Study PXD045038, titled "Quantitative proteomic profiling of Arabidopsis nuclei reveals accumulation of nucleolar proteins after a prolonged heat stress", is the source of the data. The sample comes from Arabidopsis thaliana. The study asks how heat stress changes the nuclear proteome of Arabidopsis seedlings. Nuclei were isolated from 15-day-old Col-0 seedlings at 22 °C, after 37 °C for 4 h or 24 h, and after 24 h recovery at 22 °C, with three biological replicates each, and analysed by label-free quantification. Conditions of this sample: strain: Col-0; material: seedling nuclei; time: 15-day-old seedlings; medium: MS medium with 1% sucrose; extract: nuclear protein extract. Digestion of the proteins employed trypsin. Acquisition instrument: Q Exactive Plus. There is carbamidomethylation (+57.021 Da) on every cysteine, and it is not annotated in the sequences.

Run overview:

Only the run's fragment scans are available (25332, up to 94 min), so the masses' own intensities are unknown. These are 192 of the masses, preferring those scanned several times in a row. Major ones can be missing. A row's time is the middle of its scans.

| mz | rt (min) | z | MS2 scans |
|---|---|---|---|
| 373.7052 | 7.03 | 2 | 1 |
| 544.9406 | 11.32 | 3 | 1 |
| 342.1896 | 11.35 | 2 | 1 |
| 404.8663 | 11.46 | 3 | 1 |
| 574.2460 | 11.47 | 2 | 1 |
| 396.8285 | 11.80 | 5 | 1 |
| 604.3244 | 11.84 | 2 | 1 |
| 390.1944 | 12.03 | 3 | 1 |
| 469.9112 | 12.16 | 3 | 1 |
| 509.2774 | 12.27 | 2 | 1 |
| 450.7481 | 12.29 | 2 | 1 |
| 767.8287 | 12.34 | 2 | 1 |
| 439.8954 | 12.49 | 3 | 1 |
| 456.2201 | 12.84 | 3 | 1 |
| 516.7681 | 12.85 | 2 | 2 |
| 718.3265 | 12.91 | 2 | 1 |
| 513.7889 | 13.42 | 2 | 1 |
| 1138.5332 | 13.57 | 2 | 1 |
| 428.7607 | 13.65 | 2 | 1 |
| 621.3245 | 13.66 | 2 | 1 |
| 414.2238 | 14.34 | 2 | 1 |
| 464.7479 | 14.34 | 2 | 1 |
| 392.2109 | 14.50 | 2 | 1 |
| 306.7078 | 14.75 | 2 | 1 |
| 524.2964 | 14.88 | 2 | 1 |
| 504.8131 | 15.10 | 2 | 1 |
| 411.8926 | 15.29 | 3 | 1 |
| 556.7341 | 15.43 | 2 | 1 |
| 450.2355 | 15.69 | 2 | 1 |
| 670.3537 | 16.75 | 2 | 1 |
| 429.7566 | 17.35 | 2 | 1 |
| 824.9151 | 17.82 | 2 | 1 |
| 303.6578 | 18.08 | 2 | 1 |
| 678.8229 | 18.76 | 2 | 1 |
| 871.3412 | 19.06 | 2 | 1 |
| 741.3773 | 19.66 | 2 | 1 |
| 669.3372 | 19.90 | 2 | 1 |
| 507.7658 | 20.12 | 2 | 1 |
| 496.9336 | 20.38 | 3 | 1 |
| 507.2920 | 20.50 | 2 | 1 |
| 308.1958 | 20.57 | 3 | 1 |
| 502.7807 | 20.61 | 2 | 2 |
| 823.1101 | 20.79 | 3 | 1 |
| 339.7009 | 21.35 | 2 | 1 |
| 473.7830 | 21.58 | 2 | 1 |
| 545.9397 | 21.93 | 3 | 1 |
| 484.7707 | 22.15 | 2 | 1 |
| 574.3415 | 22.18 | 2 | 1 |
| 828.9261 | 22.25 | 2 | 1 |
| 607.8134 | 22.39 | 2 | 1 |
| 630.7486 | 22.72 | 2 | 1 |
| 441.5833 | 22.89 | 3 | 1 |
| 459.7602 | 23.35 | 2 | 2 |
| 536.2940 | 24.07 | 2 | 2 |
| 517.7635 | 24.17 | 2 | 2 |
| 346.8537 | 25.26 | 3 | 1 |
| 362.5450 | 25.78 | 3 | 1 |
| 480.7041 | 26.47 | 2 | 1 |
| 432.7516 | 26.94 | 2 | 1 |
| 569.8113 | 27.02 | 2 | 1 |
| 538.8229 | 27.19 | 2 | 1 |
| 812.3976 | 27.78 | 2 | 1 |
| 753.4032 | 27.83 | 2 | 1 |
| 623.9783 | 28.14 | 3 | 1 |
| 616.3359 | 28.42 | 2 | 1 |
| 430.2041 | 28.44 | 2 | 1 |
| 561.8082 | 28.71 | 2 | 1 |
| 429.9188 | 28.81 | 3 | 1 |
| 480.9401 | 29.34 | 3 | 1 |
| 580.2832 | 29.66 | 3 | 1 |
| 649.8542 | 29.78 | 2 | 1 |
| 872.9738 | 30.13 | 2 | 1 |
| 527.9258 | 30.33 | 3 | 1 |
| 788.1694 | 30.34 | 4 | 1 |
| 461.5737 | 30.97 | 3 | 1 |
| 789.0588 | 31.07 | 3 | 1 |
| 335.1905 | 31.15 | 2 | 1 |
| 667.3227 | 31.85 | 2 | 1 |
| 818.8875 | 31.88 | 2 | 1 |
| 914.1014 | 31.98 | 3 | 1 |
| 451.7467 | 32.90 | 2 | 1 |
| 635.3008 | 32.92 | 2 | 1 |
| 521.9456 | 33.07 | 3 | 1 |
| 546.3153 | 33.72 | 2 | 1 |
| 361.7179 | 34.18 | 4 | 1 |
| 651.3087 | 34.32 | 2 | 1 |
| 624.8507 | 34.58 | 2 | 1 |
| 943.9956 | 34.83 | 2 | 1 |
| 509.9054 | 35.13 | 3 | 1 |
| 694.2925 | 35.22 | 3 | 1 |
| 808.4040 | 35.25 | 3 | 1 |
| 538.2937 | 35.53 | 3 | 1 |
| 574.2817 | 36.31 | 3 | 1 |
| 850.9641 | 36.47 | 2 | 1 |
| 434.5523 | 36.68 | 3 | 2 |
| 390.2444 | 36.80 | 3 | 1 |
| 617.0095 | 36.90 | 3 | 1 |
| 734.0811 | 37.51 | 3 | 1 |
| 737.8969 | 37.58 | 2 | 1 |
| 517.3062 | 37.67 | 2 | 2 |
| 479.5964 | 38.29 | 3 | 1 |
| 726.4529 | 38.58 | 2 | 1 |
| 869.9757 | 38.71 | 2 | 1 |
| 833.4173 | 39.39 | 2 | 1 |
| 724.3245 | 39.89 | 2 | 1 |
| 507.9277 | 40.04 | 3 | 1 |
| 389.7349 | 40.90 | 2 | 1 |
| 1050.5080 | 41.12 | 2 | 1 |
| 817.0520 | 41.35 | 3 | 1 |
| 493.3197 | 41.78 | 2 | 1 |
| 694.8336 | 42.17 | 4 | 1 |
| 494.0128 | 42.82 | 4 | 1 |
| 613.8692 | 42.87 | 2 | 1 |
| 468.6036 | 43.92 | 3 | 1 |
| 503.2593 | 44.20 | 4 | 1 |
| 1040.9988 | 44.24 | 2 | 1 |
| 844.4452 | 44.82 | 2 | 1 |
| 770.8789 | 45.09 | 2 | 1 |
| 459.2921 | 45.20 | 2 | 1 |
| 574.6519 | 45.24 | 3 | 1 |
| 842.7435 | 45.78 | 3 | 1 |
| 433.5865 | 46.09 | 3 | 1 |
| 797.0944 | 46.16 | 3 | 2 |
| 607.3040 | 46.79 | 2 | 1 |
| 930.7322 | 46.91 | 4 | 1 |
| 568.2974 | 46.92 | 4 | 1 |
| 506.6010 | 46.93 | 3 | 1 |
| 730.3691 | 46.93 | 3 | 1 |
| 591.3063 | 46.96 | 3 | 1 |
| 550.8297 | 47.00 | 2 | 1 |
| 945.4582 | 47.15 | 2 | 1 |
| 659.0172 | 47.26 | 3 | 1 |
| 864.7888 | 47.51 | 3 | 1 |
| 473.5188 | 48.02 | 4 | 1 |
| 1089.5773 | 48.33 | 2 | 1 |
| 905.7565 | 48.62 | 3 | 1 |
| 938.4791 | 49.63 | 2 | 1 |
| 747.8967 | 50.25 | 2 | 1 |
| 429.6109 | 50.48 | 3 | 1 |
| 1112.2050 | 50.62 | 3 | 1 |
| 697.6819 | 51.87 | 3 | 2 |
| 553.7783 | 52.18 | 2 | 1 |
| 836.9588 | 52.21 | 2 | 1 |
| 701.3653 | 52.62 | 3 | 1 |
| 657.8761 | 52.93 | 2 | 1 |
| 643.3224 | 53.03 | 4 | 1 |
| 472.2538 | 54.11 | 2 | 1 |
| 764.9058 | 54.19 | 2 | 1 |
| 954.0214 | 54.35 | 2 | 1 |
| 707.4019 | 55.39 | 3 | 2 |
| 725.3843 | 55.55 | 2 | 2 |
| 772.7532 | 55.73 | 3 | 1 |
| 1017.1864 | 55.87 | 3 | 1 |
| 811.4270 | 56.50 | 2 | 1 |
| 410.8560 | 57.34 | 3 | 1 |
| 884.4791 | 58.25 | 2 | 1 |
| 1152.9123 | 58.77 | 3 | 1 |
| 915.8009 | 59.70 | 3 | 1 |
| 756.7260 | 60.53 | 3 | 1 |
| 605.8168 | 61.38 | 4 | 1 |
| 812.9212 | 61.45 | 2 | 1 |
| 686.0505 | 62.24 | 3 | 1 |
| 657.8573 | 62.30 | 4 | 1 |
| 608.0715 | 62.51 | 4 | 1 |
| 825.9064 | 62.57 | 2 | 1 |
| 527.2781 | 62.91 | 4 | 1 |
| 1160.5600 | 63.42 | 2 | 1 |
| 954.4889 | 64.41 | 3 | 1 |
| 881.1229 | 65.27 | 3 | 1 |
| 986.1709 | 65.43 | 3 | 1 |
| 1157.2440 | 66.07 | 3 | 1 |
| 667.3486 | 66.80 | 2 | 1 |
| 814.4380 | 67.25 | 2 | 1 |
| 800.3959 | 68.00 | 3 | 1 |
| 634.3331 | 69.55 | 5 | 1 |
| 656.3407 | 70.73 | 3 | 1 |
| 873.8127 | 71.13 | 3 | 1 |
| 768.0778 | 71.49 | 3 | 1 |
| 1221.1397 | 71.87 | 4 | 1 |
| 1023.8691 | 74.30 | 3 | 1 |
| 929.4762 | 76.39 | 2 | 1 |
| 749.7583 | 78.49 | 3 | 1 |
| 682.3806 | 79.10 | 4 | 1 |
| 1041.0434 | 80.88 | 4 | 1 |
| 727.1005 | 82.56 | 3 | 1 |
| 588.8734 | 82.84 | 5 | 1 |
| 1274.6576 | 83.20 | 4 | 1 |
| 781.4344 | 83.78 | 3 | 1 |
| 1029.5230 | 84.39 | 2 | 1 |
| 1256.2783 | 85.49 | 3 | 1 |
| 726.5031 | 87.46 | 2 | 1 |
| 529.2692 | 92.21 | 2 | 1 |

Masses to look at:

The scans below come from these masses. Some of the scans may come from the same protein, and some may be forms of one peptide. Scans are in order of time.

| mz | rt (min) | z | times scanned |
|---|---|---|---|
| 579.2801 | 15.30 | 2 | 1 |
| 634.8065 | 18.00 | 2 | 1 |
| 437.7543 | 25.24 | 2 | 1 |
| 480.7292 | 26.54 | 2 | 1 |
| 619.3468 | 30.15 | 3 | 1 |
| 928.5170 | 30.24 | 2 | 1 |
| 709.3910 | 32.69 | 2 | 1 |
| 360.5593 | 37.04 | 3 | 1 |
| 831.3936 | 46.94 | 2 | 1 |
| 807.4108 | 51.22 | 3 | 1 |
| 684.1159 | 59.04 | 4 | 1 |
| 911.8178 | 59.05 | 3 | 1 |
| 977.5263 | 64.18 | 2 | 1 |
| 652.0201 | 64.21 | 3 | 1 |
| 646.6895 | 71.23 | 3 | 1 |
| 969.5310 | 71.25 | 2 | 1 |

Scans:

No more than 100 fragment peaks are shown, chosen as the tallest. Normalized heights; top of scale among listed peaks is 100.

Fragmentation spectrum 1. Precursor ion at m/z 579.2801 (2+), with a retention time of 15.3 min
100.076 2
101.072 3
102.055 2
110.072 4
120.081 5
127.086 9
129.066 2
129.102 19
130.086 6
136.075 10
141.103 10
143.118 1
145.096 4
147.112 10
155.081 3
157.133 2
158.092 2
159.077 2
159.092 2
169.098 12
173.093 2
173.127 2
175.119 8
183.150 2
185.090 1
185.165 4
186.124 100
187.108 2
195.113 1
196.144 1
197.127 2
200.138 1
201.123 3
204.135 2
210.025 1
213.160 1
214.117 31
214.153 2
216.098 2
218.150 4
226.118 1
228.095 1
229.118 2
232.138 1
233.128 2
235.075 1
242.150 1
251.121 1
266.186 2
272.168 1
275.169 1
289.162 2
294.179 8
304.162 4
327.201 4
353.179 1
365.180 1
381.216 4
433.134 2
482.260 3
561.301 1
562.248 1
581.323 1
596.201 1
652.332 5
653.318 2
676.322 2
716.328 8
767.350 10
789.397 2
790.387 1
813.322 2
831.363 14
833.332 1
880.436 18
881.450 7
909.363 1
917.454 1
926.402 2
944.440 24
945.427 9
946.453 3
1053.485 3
Sequence: NVIDSM(ox)TYAK (confidence 99%)
Fragment matches:
129.102,y1-H2O
130.086,y1-NH3
136.075,Y immonium
147.112,y1
185.165,int VI-CO
186.124,a2
200.138,y2-H2O
201.123,y2-NH3
213.160,int VI
214.117,b2
218.150,y2
229.118,int ID
235.075,int SM(ox)
327.201,b3
381.216,y3
482.260,y4
652.332,y6-CH4SO
716.328,y6
831.363,y7
880.436,y8-CH4SO
944.440,y8

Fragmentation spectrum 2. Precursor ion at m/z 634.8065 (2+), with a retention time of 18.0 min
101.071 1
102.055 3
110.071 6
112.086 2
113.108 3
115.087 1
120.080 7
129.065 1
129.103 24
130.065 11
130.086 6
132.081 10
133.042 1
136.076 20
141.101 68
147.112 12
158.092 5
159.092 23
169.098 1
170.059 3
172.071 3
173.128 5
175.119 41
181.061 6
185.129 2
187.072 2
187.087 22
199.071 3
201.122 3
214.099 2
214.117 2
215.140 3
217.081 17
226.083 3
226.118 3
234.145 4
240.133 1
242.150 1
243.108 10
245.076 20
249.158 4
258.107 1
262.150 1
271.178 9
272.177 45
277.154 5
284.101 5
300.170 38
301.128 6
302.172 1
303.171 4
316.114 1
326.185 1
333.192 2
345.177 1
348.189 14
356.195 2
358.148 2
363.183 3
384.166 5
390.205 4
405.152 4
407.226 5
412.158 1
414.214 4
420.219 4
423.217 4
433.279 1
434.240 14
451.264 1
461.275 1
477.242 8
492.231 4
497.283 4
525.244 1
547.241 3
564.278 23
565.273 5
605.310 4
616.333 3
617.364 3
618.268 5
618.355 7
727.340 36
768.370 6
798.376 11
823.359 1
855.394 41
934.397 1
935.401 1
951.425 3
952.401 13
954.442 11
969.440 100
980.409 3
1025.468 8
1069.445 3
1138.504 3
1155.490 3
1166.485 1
Sequence: LWNGAYSSSQR (confidence 99%)
Fragment matches:
101.071,Q immonium
112.086,R-NH3 immonium
129.065,int GA
136.076,Y immonium
158.092,y1-NH3
159.092,W immonium
172.071,int NG
175.119,y1
243.108,int NGA
272.177,a2
300.170,b2
301.128,int WN
390.205,y3
414.214,b3
477.242,y4
525.244,b5-NH3
547.241,y5-NH3
564.278,y5
727.340,y6
798.376,y7
855.394,y8
951.425,y9-H2O
952.401,y9-NH3
969.440,y9
1138.504,y10-NH3

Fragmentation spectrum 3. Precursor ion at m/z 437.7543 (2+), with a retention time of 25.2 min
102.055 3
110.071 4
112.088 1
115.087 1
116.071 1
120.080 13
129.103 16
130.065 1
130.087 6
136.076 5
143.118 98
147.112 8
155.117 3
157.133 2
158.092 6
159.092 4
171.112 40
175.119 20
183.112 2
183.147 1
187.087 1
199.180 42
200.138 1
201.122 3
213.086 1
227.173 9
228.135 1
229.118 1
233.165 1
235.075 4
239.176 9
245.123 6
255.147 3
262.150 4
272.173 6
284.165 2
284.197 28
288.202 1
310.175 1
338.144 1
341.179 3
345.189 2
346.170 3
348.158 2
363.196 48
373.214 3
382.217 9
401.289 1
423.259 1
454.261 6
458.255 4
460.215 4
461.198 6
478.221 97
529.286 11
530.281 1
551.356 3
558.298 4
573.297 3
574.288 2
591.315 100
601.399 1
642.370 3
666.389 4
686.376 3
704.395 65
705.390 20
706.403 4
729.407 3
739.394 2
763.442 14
Sequence: GLLIDTSR (confidence 99%)
Fragment matches:
112.088,R-NH3 immonium
143.118,a2
158.092,y1-NH3
171.112,b2
175.119,y1
199.180,int LL-CO
201.122,int ID-CO
227.173,int LL
229.118,int ID
245.123,y2-NH3
262.150,y2
284.197,b3
345.189,y3-H2O
346.170,y3-NH3
363.196,y3
460.215,y4-H2O
461.198,y4-NH3
478.221,y4
573.297,y5-H2O
574.288,y5-NH3
591.315,y5
686.376,y6-H2O
704.395,y6

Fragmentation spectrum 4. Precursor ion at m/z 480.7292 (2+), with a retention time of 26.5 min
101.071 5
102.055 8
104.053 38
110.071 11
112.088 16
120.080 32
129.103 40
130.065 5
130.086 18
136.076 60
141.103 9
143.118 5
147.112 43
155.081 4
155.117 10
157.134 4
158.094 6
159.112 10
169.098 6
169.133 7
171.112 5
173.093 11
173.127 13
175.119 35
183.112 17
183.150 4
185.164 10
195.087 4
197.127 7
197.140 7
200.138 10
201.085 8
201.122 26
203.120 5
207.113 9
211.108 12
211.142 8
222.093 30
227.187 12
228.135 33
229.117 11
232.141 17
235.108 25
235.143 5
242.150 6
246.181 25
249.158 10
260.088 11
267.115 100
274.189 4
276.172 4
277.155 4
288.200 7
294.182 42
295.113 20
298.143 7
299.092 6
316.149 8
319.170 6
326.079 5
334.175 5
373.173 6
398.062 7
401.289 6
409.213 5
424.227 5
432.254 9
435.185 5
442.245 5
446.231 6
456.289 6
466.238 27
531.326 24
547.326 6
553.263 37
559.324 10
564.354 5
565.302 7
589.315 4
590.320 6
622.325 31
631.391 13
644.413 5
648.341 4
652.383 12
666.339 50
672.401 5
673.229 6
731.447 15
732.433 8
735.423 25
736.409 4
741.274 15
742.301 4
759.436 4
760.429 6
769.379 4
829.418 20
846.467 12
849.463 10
Sequence: MYLSGDFK (confidence 99%)
Fragment matches:
104.053,M immonium
120.080,F immonium
129.103,y1-H2O
130.086,y1-NH3
136.076,Y immonium
147.112,y1
260.088,int SGD
267.115,a2
276.172,y2-H2O
277.155,y2-NH3
294.182,y2
295.113,b2
373.173,int LSGD
409.213,y3
466.238,y4
553.263,y5
648.341,y6-H2O
666.339,y6
829.418,y7

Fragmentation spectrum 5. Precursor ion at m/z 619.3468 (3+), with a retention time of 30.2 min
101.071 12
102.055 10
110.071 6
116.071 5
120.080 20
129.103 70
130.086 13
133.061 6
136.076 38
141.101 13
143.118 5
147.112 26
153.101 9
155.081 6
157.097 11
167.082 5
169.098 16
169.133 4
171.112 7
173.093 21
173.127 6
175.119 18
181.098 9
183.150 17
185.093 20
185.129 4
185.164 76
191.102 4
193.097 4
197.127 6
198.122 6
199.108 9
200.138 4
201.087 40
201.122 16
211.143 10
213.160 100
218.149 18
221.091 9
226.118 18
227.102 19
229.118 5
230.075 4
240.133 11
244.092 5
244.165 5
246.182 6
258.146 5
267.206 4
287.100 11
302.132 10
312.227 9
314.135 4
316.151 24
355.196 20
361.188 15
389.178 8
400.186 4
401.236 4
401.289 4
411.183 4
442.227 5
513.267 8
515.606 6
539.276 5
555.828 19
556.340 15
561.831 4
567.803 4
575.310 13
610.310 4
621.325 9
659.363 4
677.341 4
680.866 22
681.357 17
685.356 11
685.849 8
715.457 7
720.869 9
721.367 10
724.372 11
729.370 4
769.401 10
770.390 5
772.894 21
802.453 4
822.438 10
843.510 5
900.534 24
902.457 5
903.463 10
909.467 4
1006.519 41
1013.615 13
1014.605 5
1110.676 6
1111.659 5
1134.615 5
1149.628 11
Sequence: LVVPSPEKPSYAQLEAK (confidence 99%)
Fragment matches:
101.071,Q immonium
102.055,E immonium
129.103,y1-H2O
130.086,y1-NH3
136.076,Y immonium
147.112,y1
185.164,a2
200.138,y2-H2O
201.122,y2-NH3
213.160,b2
218.149,y2
312.227,b3
314.135,int SPE
355.196,int PEK
411.183,int PSPE
442.227,int SPEK
515.606,y14+++
567.803,y10++
659.363,y6
680.866,y12++
724.372,y13++
772.894,y14++
822.438,y7
909.467,y8
1006.519,y9
1134.615,y10

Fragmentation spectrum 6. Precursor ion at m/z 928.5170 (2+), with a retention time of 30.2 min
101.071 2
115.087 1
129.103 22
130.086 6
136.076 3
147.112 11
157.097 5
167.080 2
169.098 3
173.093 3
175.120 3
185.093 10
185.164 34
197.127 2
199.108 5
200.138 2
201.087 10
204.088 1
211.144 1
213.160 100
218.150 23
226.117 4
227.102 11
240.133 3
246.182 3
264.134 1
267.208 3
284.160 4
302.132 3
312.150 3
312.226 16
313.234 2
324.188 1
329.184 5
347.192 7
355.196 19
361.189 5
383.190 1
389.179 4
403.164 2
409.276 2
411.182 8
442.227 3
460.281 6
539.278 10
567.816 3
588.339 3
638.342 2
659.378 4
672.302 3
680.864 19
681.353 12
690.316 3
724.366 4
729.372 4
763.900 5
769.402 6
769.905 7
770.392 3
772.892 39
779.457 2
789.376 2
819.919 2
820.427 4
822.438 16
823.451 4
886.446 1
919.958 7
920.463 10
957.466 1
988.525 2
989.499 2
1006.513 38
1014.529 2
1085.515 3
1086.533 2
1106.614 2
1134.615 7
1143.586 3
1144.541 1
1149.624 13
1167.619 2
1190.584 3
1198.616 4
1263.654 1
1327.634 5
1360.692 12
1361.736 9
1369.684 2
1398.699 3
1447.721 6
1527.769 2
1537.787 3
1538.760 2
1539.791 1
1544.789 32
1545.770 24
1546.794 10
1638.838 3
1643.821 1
Same neutral mass as scan 5, at another charge and at about the same time. Recurring here: scan 5's y6, y7, y9, y10, y10++, y12++, y13++ and y14++.
Sequence: LVVPSPEKPSYAQLEAK (confidence 99%)
Fragment matches:
101.071,Q immonium
129.103,y1-H2O
130.086,y1-NH3
136.076,Y immonium
147.112,y1
157.097,int PS-CO
167.080,int PS-H2O
173.093,int EA-CO
185.093,int PS
185.164,a2
197.127,int VP
199.108,int PE-CO
200.138,y2-H2O
201.087,int EA
213.160,b2
218.150,y2
227.102,int PE
284.160,int VPS
312.226,b3
329.184,y3-H2O
347.192,y3
355.196,int PEK
409.276,b4
442.227,int SPEK
460.281,y4
539.278,int PSPEK
567.816,y10++
588.339,y5
659.378,y6
680.864,y12++
724.366,y13++
763.900,y14-H2O++
772.892,y14++
822.438,y7
988.525,y9-H2O
989.499,y9-NH3
1006.513,y9
1134.615,y10
1263.654,y11
1360.692,y12
1447.721,y13
1527.769,y14-NH3
1544.789,y14

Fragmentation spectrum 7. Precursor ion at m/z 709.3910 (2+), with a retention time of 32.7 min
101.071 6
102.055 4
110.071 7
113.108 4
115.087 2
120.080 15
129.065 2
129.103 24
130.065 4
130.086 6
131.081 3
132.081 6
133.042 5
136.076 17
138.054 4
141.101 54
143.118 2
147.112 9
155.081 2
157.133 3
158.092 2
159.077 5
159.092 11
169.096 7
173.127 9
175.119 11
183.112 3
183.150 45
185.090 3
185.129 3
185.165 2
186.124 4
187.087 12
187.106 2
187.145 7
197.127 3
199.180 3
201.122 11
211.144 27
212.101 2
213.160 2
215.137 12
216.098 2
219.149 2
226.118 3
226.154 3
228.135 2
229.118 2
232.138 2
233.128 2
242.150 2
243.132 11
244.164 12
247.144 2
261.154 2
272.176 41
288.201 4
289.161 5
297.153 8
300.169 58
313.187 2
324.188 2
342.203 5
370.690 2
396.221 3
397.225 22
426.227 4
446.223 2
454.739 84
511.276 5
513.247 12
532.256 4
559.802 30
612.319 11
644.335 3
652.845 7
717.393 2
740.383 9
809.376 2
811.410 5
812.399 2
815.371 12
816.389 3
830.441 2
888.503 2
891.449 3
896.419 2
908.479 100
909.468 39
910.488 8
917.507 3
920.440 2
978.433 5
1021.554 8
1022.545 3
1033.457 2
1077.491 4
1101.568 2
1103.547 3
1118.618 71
Sequence: IWPLPAQVSHGGR (confidence 99%)
Fragment matches:
101.071,Q immonium
110.071,H immonium
141.101,int PA-CO
158.092,y1-NH3
159.092,W immonium
169.096,int PA
175.119,y1
183.150,int PL-CO
187.106,int VS
211.144,int PL
228.135,int QV
232.138,y2
272.176,a2
289.161,y3
297.153,int PAQ
300.169,b2
370.690,y7++
396.221,int PAQV
397.225,b3
426.227,y4
446.223,y9-NH3++
454.739,y9++
511.276,y10++
513.247,y5
559.802,y11++
612.319,y6
644.335,y12-NH3++
652.845,y12++
740.383,y7
811.410,y8
888.503,b8-NH3
891.449,y9-NH3
908.479,y9
1021.554,y10
1101.568,y11-NH3
1118.618,y11
Probably mixed in: ELVVYPADEPMR, 2+, precursor 709.86. Ions: b2 243.132, b3 342.203, y4 532.256, y7 815.371, y8 978.433

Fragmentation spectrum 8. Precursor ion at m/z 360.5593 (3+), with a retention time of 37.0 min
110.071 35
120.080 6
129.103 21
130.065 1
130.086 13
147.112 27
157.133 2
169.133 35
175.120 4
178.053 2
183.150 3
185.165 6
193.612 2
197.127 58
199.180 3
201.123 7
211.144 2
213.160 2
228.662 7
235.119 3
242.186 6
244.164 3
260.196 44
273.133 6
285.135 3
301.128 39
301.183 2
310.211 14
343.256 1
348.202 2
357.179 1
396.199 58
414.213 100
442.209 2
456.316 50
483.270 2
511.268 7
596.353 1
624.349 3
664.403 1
Sequence: HYLPLPVIK (confidence 99%)
Fragment matches:
110.071,H immonium
129.103,y1-H2O
130.086,y1-NH3
147.112,y1
169.133,int PV-CO
183.150,int LP-CO
185.165,int VI-CO
197.127,int PV
211.144,int LP
213.160,int VI
228.662,y4++
242.186,y2-H2O
260.196,y2
273.133,a2
301.128,b2
310.211,int LPV
396.199,b3-H2O
414.213,b3
456.316,y4
483.270,a4
511.268,b4
596.353,a5
624.349,b5

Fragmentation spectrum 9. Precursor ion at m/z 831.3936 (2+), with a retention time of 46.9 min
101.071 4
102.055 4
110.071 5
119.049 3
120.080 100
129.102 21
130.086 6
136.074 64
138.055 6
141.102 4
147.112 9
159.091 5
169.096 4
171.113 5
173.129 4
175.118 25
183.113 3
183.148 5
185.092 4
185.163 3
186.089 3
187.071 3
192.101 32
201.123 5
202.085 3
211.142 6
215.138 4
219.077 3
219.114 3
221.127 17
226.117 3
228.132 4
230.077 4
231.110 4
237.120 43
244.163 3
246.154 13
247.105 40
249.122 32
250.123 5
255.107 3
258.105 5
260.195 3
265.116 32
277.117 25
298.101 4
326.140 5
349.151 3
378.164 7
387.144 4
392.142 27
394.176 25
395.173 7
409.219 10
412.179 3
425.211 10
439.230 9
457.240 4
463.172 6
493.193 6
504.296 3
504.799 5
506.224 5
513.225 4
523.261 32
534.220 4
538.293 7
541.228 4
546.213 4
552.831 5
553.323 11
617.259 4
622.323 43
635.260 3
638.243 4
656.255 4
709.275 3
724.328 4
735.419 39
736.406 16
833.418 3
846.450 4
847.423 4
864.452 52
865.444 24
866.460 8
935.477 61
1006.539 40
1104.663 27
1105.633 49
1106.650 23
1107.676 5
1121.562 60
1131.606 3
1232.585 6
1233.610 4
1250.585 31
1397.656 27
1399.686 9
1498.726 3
Sequence: YTFEDAAEIVNYAR (confidence 99%)
Fragment matches:
102.055,E immonium
120.080,F immonium
136.074,Y immonium
175.118,y1
187.071,int DA
221.127,int TF-CO
231.110,int TF-H2O
237.120,a2
246.154,y2
247.105,b2-H2O
249.122,int TF
258.105,int DAA
265.116,b2
277.117,int FE
349.151,int NYA
378.164,int TFE
392.142,int FED
394.176,b3-H2O
409.219,y3
412.179,b3
493.193,int TFED
506.224,y4-NH3
523.261,y4
541.228,b4
622.323,y5
638.243,b5-H2O
656.255,b5
709.275,b6-H2O
735.419,y6
846.450,y7-H2O
847.423,y7-NH3
864.452,y7
935.477,y8
1006.539,y9
1121.562,y10
1232.585,y11-H2O
1250.585,y11
1397.656,y12
1498.726,y13

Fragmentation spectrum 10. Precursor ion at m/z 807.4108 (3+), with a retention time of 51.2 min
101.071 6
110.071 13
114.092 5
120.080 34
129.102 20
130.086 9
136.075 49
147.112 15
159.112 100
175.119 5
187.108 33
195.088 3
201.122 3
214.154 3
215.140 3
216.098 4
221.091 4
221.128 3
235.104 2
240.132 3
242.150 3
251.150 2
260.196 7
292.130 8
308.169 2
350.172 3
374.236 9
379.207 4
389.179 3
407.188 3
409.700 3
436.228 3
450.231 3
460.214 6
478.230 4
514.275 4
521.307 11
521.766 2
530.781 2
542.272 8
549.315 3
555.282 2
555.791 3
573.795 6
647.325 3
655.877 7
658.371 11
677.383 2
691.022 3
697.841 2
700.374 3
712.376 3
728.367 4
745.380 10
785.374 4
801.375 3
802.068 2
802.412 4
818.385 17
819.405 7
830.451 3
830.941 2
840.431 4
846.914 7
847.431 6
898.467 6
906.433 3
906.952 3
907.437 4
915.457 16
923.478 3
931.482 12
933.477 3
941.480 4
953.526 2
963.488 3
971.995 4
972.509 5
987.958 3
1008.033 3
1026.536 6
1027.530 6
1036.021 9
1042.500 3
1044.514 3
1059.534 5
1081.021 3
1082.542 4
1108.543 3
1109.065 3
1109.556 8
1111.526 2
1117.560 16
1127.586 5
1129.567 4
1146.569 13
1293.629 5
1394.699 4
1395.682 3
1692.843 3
Sequence: SVYGALHGLQTFSQLCHFNLK (confidence 99%)
Fragment matches:
101.071,Q immonium
110.071,H immonium
120.080,F immonium
129.102,y1-H2O
130.086,y1-NH3
136.075,Y immonium
147.112,y1
159.112,a2
187.108,b2
195.088,int HG
214.154,int LQ-CO
216.098,int SQ
221.091,int YG
242.150,int LQ
251.150,int LH
260.196,y2
292.130,int YGA
308.169,int LHG
350.172,b3
374.236,y3
379.207,int GALH
389.179,b4-H2O
407.188,b4
409.700,y6++
436.228,int HGLQ
450.231,a5
460.214,b5-H2O
478.230,b5
521.307,y4
521.766,y8-NH3++
555.282,b11-H2O++
555.791,b11-NH3++
573.795,y9++
647.325,y10++
658.371,y5
691.022,y18+++
697.841,y11++
700.374,a7
728.367,b7
745.380,b14++
801.375,y6-NH3
818.385,y6
846.914,y14++
898.467,b9
906.952,y15-NH3++
915.457,y15++
931.482,y7
963.488,y16-NH3++
971.995,y16++
1026.536,b10
1027.530,y18-NH3++
1036.021,y18++
1042.500,y8-NH3
1059.534,y8
1081.021,b19++
1108.543,y19-H2O++
1109.065,y19-NH3++
1109.556,b11-H2O
1117.560,y19++
1127.586,b11
1129.567,y9-NH3
1146.569,y9
1293.629,y10
1394.699,y11
1692.843,y14

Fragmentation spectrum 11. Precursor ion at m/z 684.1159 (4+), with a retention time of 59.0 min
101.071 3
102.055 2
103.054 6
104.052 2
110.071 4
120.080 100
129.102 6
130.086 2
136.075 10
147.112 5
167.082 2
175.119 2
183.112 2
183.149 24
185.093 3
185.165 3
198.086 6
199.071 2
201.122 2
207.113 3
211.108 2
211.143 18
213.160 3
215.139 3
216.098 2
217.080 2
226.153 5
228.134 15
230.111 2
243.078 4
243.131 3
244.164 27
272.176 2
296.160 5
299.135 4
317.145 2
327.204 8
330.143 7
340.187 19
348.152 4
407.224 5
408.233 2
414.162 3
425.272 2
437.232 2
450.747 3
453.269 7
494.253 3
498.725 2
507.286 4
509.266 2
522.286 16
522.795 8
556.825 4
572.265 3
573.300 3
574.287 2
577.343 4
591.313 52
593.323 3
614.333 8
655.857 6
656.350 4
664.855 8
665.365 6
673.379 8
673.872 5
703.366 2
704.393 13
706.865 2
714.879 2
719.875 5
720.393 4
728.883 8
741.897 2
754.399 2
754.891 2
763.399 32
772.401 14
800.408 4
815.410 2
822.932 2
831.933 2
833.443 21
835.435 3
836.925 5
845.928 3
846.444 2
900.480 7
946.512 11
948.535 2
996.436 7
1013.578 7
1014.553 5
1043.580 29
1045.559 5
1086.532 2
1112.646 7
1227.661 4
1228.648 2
Sequence: LNVLHWHIVDTQSFPLEIPSYPK (confidence 99%)
Fragment matches:
101.071,Q immonium
102.055,E immonium
110.071,H immonium
120.080,F immonium
129.102,y1-H2O
130.086,y1-NH3
136.075,Y immonium
147.112,y1
167.082,int PS-H2O
183.149,int PL-CO
185.093,int PS
185.165,int VL-CO
198.086,int QS-H2O
199.071,int DT-H2O
211.108,b2-NH3
211.143,int PL
213.160,int VL
215.139,int LE-CO
216.098,int QS
217.080,int DT
226.153,y2-H2O
228.134,b2
230.111,int TQ
243.131,int LE
244.164,y2
296.160,y5++
299.135,int TQS-H2O
317.145,int TQS
327.204,b3
330.143,int PSY-H2O
340.187,int PLE
348.152,int PSY
407.224,y3
450.747,b7++
453.269,int PLEI
494.253,y4
507.286,b8++
522.286,y9++
556.825,b9++
573.300,y5-H2O
574.287,y5-NH3
577.343,b5
591.313,y5
614.333,b10++
655.857,b11-H2O++
656.350,b11-NH3++
664.855,b11++
703.366,y12++
704.393,y6
719.875,b12-H2O++
728.883,b12++
763.399,b13-H2O++
772.401,b13++
833.443,y7
836.925,b14-H2O++
845.928,b14++
900.480,b7
946.512,y8
1013.578,b8
1043.580,y9
1112.646,b9
1227.661,b10

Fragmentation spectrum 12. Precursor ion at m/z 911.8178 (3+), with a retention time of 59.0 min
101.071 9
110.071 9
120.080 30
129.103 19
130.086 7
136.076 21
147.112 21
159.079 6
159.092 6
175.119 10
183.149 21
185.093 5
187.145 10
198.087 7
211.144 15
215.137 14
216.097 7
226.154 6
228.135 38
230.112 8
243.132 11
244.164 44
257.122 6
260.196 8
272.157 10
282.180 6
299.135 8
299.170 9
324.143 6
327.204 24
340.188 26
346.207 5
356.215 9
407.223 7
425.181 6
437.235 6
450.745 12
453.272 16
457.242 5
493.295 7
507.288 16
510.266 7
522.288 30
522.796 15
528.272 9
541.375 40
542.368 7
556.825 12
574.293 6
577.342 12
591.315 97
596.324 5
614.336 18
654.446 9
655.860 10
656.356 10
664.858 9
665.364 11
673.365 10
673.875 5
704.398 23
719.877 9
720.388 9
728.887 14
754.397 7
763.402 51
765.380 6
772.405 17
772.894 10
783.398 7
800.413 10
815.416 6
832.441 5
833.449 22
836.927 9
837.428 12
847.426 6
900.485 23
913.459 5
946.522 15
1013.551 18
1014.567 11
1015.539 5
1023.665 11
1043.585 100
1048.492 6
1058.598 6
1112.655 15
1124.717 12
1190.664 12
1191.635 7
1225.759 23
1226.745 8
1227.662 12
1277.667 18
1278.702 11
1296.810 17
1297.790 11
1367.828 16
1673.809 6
Same neutral mass as scan 11, at another charge and at about the same time. Shared peaks include that scan's y2, y3, y5, y6, y7, y8, y9 and y9++.
Sequence: LNVLHWHIVDTQSFPLEIPSYPK (confidence 99%)
Fragment matches:
101.071,Q immonium
110.071,H immonium
120.080,F immonium
129.103,y1-H2O
130.086,y1-NH3
136.076,Y immonium
147.112,y1
159.092,W immonium
183.149,int PL-CO
185.093,int PS
198.087,int QS-H2O
211.144,int PL
215.137,int LE-CO
216.097,int QS
226.154,y2-H2O
228.135,b2
230.112,int TQ
243.132,int LE
244.164,y2
324.143,int HW
327.204,b3
340.188,int PLE
407.223,y3
450.745,b7++
453.272,int PLEI
507.288,b8++
522.288,y9++
556.825,b9++
574.293,y5-NH3
577.342,b5
591.315,y5
614.336,b10++
655.860,b11-H2O++
656.356,b11-NH3++
664.858,b11++
665.364,b11++ isotope
704.398,y6
719.877,b12-H2O++
720.388,b12-NH3++
728.887,b12++
763.402,b13-H2O++
772.405,b13++
815.416,y7-H2O
833.449,y7
836.927,b14-H2O++
837.428,b14-NH3++
900.485,b7
946.522,y8
1013.551,b8
1015.539,b17++
1043.585,y9
1112.655,b9
1190.664,y10
1227.662,b10
1277.667,y11

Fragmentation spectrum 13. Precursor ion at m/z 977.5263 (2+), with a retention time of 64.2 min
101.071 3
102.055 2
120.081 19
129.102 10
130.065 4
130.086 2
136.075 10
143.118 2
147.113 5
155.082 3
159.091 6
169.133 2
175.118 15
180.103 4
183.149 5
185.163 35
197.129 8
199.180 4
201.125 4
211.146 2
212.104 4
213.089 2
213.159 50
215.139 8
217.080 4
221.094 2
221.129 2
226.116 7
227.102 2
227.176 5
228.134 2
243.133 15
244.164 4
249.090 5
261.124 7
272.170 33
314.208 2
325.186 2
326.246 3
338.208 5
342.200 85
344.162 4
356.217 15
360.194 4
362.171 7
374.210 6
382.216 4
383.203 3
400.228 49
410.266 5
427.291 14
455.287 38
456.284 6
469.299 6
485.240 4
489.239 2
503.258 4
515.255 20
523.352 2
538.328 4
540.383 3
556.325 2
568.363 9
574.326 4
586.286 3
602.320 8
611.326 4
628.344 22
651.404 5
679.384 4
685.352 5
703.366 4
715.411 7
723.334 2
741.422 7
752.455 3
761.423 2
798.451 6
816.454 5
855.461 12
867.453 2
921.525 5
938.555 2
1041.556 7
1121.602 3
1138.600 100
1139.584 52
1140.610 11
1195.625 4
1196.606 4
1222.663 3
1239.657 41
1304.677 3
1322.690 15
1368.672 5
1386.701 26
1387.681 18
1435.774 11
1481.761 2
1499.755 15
Sequence: VIEILM(ox)TPWNIIDQPR (confidence 99%)
Fragment matches:
101.071,Q immonium
102.055,E immonium
159.091,W immonium
175.118,y1
185.163,a2
199.180,int IL-CO
213.159,b2
215.139,int IE-CO
221.094,int M(ox)T-CO
226.116,int QP
227.176,int IL
228.134,int NI
243.133,int IE
249.090,int M(ox)T
261.124,int LM(ox)
272.170,y2
314.208,a3
338.208,int IEI-H2O
342.200,b3
344.162,int LM(ox)T-H2O
356.217,int IEI
362.171,int LM(ox)T
374.210,int ILM(ox)
382.216,y3-H2O
383.203,y3-NH3
400.228,y3
427.291,a4
455.287,b4
469.299,int IEIL
515.255,y4
568.363,b5
611.326,y5-NH3
628.344,y5
651.404,b6-CH4SO
715.411,b6
741.422,y6
752.455,b7-CH4SO
798.451,b7-H2O
816.454,b7
855.461,y7
1041.556,y8
1138.600,y9
1195.625,b10-H2O
1196.606,b10-NH3
1239.657,y10
1368.672,y11-H2O
1386.701,y11
1481.761,y12-H2O
1499.755,y12

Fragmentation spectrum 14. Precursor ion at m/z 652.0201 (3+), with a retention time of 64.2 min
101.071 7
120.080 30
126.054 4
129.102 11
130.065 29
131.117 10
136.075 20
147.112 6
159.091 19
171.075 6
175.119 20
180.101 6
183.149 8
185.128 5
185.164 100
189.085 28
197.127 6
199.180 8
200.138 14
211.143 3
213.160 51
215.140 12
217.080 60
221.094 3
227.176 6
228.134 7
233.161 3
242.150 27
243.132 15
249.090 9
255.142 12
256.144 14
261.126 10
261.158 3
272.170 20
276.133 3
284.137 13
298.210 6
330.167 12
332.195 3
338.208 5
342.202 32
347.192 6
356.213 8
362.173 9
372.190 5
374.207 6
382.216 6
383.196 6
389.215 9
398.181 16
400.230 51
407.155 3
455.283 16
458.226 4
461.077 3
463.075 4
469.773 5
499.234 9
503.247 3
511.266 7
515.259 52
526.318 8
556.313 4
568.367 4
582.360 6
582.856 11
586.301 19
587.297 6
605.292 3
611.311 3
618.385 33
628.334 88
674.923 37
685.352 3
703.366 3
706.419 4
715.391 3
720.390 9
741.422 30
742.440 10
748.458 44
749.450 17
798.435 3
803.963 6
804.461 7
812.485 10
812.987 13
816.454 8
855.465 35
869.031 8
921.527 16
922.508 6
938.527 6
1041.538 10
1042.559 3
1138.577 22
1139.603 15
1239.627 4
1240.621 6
Same neutral mass as scan 13, in a different charge state and at about the same time. The peaks in common include that scan's y1, y2, y3, y4, y5, y6, y7 and y8.
Sequence: VIEILM(ox)TPWNIIDQPR (confidence 99%)
Fragment matches:
101.071,Q immonium
159.091,W immonium
175.119,y1
185.164,a2
213.160,b2
255.142,y2-NH3
272.170,y2
342.202,b3
362.173,int LM(ox)T
374.207,int ILM(ox)
382.216,y3-H2O
383.196,y3-NH3
398.181,int PWN
400.230,y3
455.283,b4
511.266,int PWNI
515.259,y4
568.367,b5
611.311,y5-NH3
628.334,y5
741.422,y6
798.435,b7-H2O
816.454,b7
855.465,y7
1041.538,y8
1239.627,y10

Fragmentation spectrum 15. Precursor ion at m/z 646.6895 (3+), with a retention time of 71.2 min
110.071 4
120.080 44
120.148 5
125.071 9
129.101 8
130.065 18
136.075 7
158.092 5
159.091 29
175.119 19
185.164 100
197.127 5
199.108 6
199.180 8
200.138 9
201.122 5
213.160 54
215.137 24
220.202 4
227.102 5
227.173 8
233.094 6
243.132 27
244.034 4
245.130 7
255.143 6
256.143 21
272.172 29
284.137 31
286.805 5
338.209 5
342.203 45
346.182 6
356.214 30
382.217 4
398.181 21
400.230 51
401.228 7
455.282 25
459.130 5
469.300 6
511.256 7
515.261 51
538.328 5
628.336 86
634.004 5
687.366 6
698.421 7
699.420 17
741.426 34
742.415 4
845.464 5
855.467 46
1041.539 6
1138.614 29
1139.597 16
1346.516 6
Against scan 13, this peptide measures about 15.99 Da lighter. Recurring here: scan 13's y1, y2, y3, y4, y5, y6, y7 and y8.
Sequence: VIEILMTPWNIIDQPR (confidence 99%)
Fragment matches:
158.092,y1-NH3
159.091,W immonium
175.119,y1
185.164,a2
199.108,int TP
199.180,int IL-CO
213.160,b2
227.173,int IL
233.094,int MT
243.132,int IE
245.130,int LM
255.143,y2-NH3
256.143,int PW-CO
272.172,y2
284.137,int PW
342.203,b3
346.182,int LMT
382.217,y3-H2O
398.181,int PWN
400.230,y3
455.282,b4
469.300,int IEIL
515.261,y4
628.336,y5
741.426,y6
855.467,y7
1041.539,y8

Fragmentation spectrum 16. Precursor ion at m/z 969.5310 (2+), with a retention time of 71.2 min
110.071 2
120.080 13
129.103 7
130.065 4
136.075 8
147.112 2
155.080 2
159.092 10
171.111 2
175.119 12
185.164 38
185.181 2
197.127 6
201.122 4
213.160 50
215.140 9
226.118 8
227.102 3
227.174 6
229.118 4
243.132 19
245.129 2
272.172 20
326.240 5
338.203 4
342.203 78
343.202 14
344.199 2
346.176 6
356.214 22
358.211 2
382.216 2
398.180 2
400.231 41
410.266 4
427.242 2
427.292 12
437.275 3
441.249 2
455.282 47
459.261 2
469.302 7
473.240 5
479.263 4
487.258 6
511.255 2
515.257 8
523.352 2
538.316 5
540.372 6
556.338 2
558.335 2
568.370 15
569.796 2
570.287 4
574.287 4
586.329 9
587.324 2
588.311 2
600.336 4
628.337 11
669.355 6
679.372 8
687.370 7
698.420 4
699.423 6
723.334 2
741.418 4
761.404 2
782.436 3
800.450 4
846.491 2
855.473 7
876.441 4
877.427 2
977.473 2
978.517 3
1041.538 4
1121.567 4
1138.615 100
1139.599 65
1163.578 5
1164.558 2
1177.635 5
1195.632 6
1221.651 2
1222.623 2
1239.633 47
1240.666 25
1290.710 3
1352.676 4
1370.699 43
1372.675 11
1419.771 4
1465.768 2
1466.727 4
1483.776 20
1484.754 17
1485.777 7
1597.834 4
Same neutral mass as scan 15, in a different charge state and at about the same time. Recurring here: that scan's y1, y2, y3, y4, y5, y6, y7 and y8.
Sequence: VIEILMTPWNIIDQPR (confidence 99%)
Fragment matches:
159.092,W immonium
175.119,y1
185.164,a2
201.122,int ID-CO
213.160,b2
215.140,int IE-CO
226.118,int QP
227.174,int IL
229.118,int ID
243.132,int IE
272.172,y2
342.203,b3
398.180,int PWN
400.231,y3
427.292,a4
437.275,b4-H2O
455.282,b4
459.261,int ILMT
469.302,int IEIL
487.258,int EILM
515.257,y4
568.370,b5
569.796,y9++
628.337,y5
699.423,b6
741.418,y6
782.436,b7-H2O
800.450,b7
855.473,y7
1041.538,y8
1121.567,y9-NH3
1138.615,y9
1221.651,y10-H2O
1222.623,y10-NH3
1239.633,y10
1352.676,y11-H2O
1370.699,y11
1465.768,y12-H2O
1466.727,y12-NH3
1483.776,y12

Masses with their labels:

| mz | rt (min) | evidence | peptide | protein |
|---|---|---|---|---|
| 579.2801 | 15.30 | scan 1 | NVIDSM(ox)TYAK | HEXO3 |
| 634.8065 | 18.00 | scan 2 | LWNGAYSSSQR | HEXO3 |
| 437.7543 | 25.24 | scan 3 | GLLIDTSR | HEXO3 (or a close relative) |
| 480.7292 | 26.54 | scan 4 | MYLSGDFK | HEXO3 |
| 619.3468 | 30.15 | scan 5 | LVVPSPEKPSYAQLEAK | HEXO3 |
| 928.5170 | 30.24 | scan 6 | LVVPSPEKPSYAQLEAK | HEXO3 |
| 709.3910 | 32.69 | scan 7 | IWPLPAQVSHGGR | HEXO3 |
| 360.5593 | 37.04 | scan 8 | HYLPLPVIK | HEXO3 |
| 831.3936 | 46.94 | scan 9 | YTFEDAAEIVNYAR | HEXO3 |
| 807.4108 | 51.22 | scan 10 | SVYGALHGLQTFSQLCHFNLK | HEXO3 |
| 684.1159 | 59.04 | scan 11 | LNVLHWHIVDTQSFPLEIPSYPK | HEXO3 |
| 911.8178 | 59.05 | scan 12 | LNVLHWHIVDTQSFPLEIPSYPK | HEXO3 |
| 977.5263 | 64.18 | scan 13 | VIEILM(ox)TPWNIIDQPR | HEXO3 |
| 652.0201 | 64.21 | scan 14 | VIEILM(ox)TPWNIIDQPR | HEXO3 |
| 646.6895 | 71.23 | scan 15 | VIEILMTPWNIIDQPR | HEXO3 |
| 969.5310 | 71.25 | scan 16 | VIEILMTPWNIIDQPR | HEXO3 |

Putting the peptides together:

- Scans 1, 2, 3, 4, 5, 6, 7, 8, 9, 10, 11, 12, 13, 14, 15 and 16: 11 peptides of Beta-hexosaminidase 3 (HEXO3, Q8L7S6). These scans cover residues 34-46, 48-55, 126-163, 166-181 and 186-260 of its 535 residues. 1 of the peptides could also come from a close relative.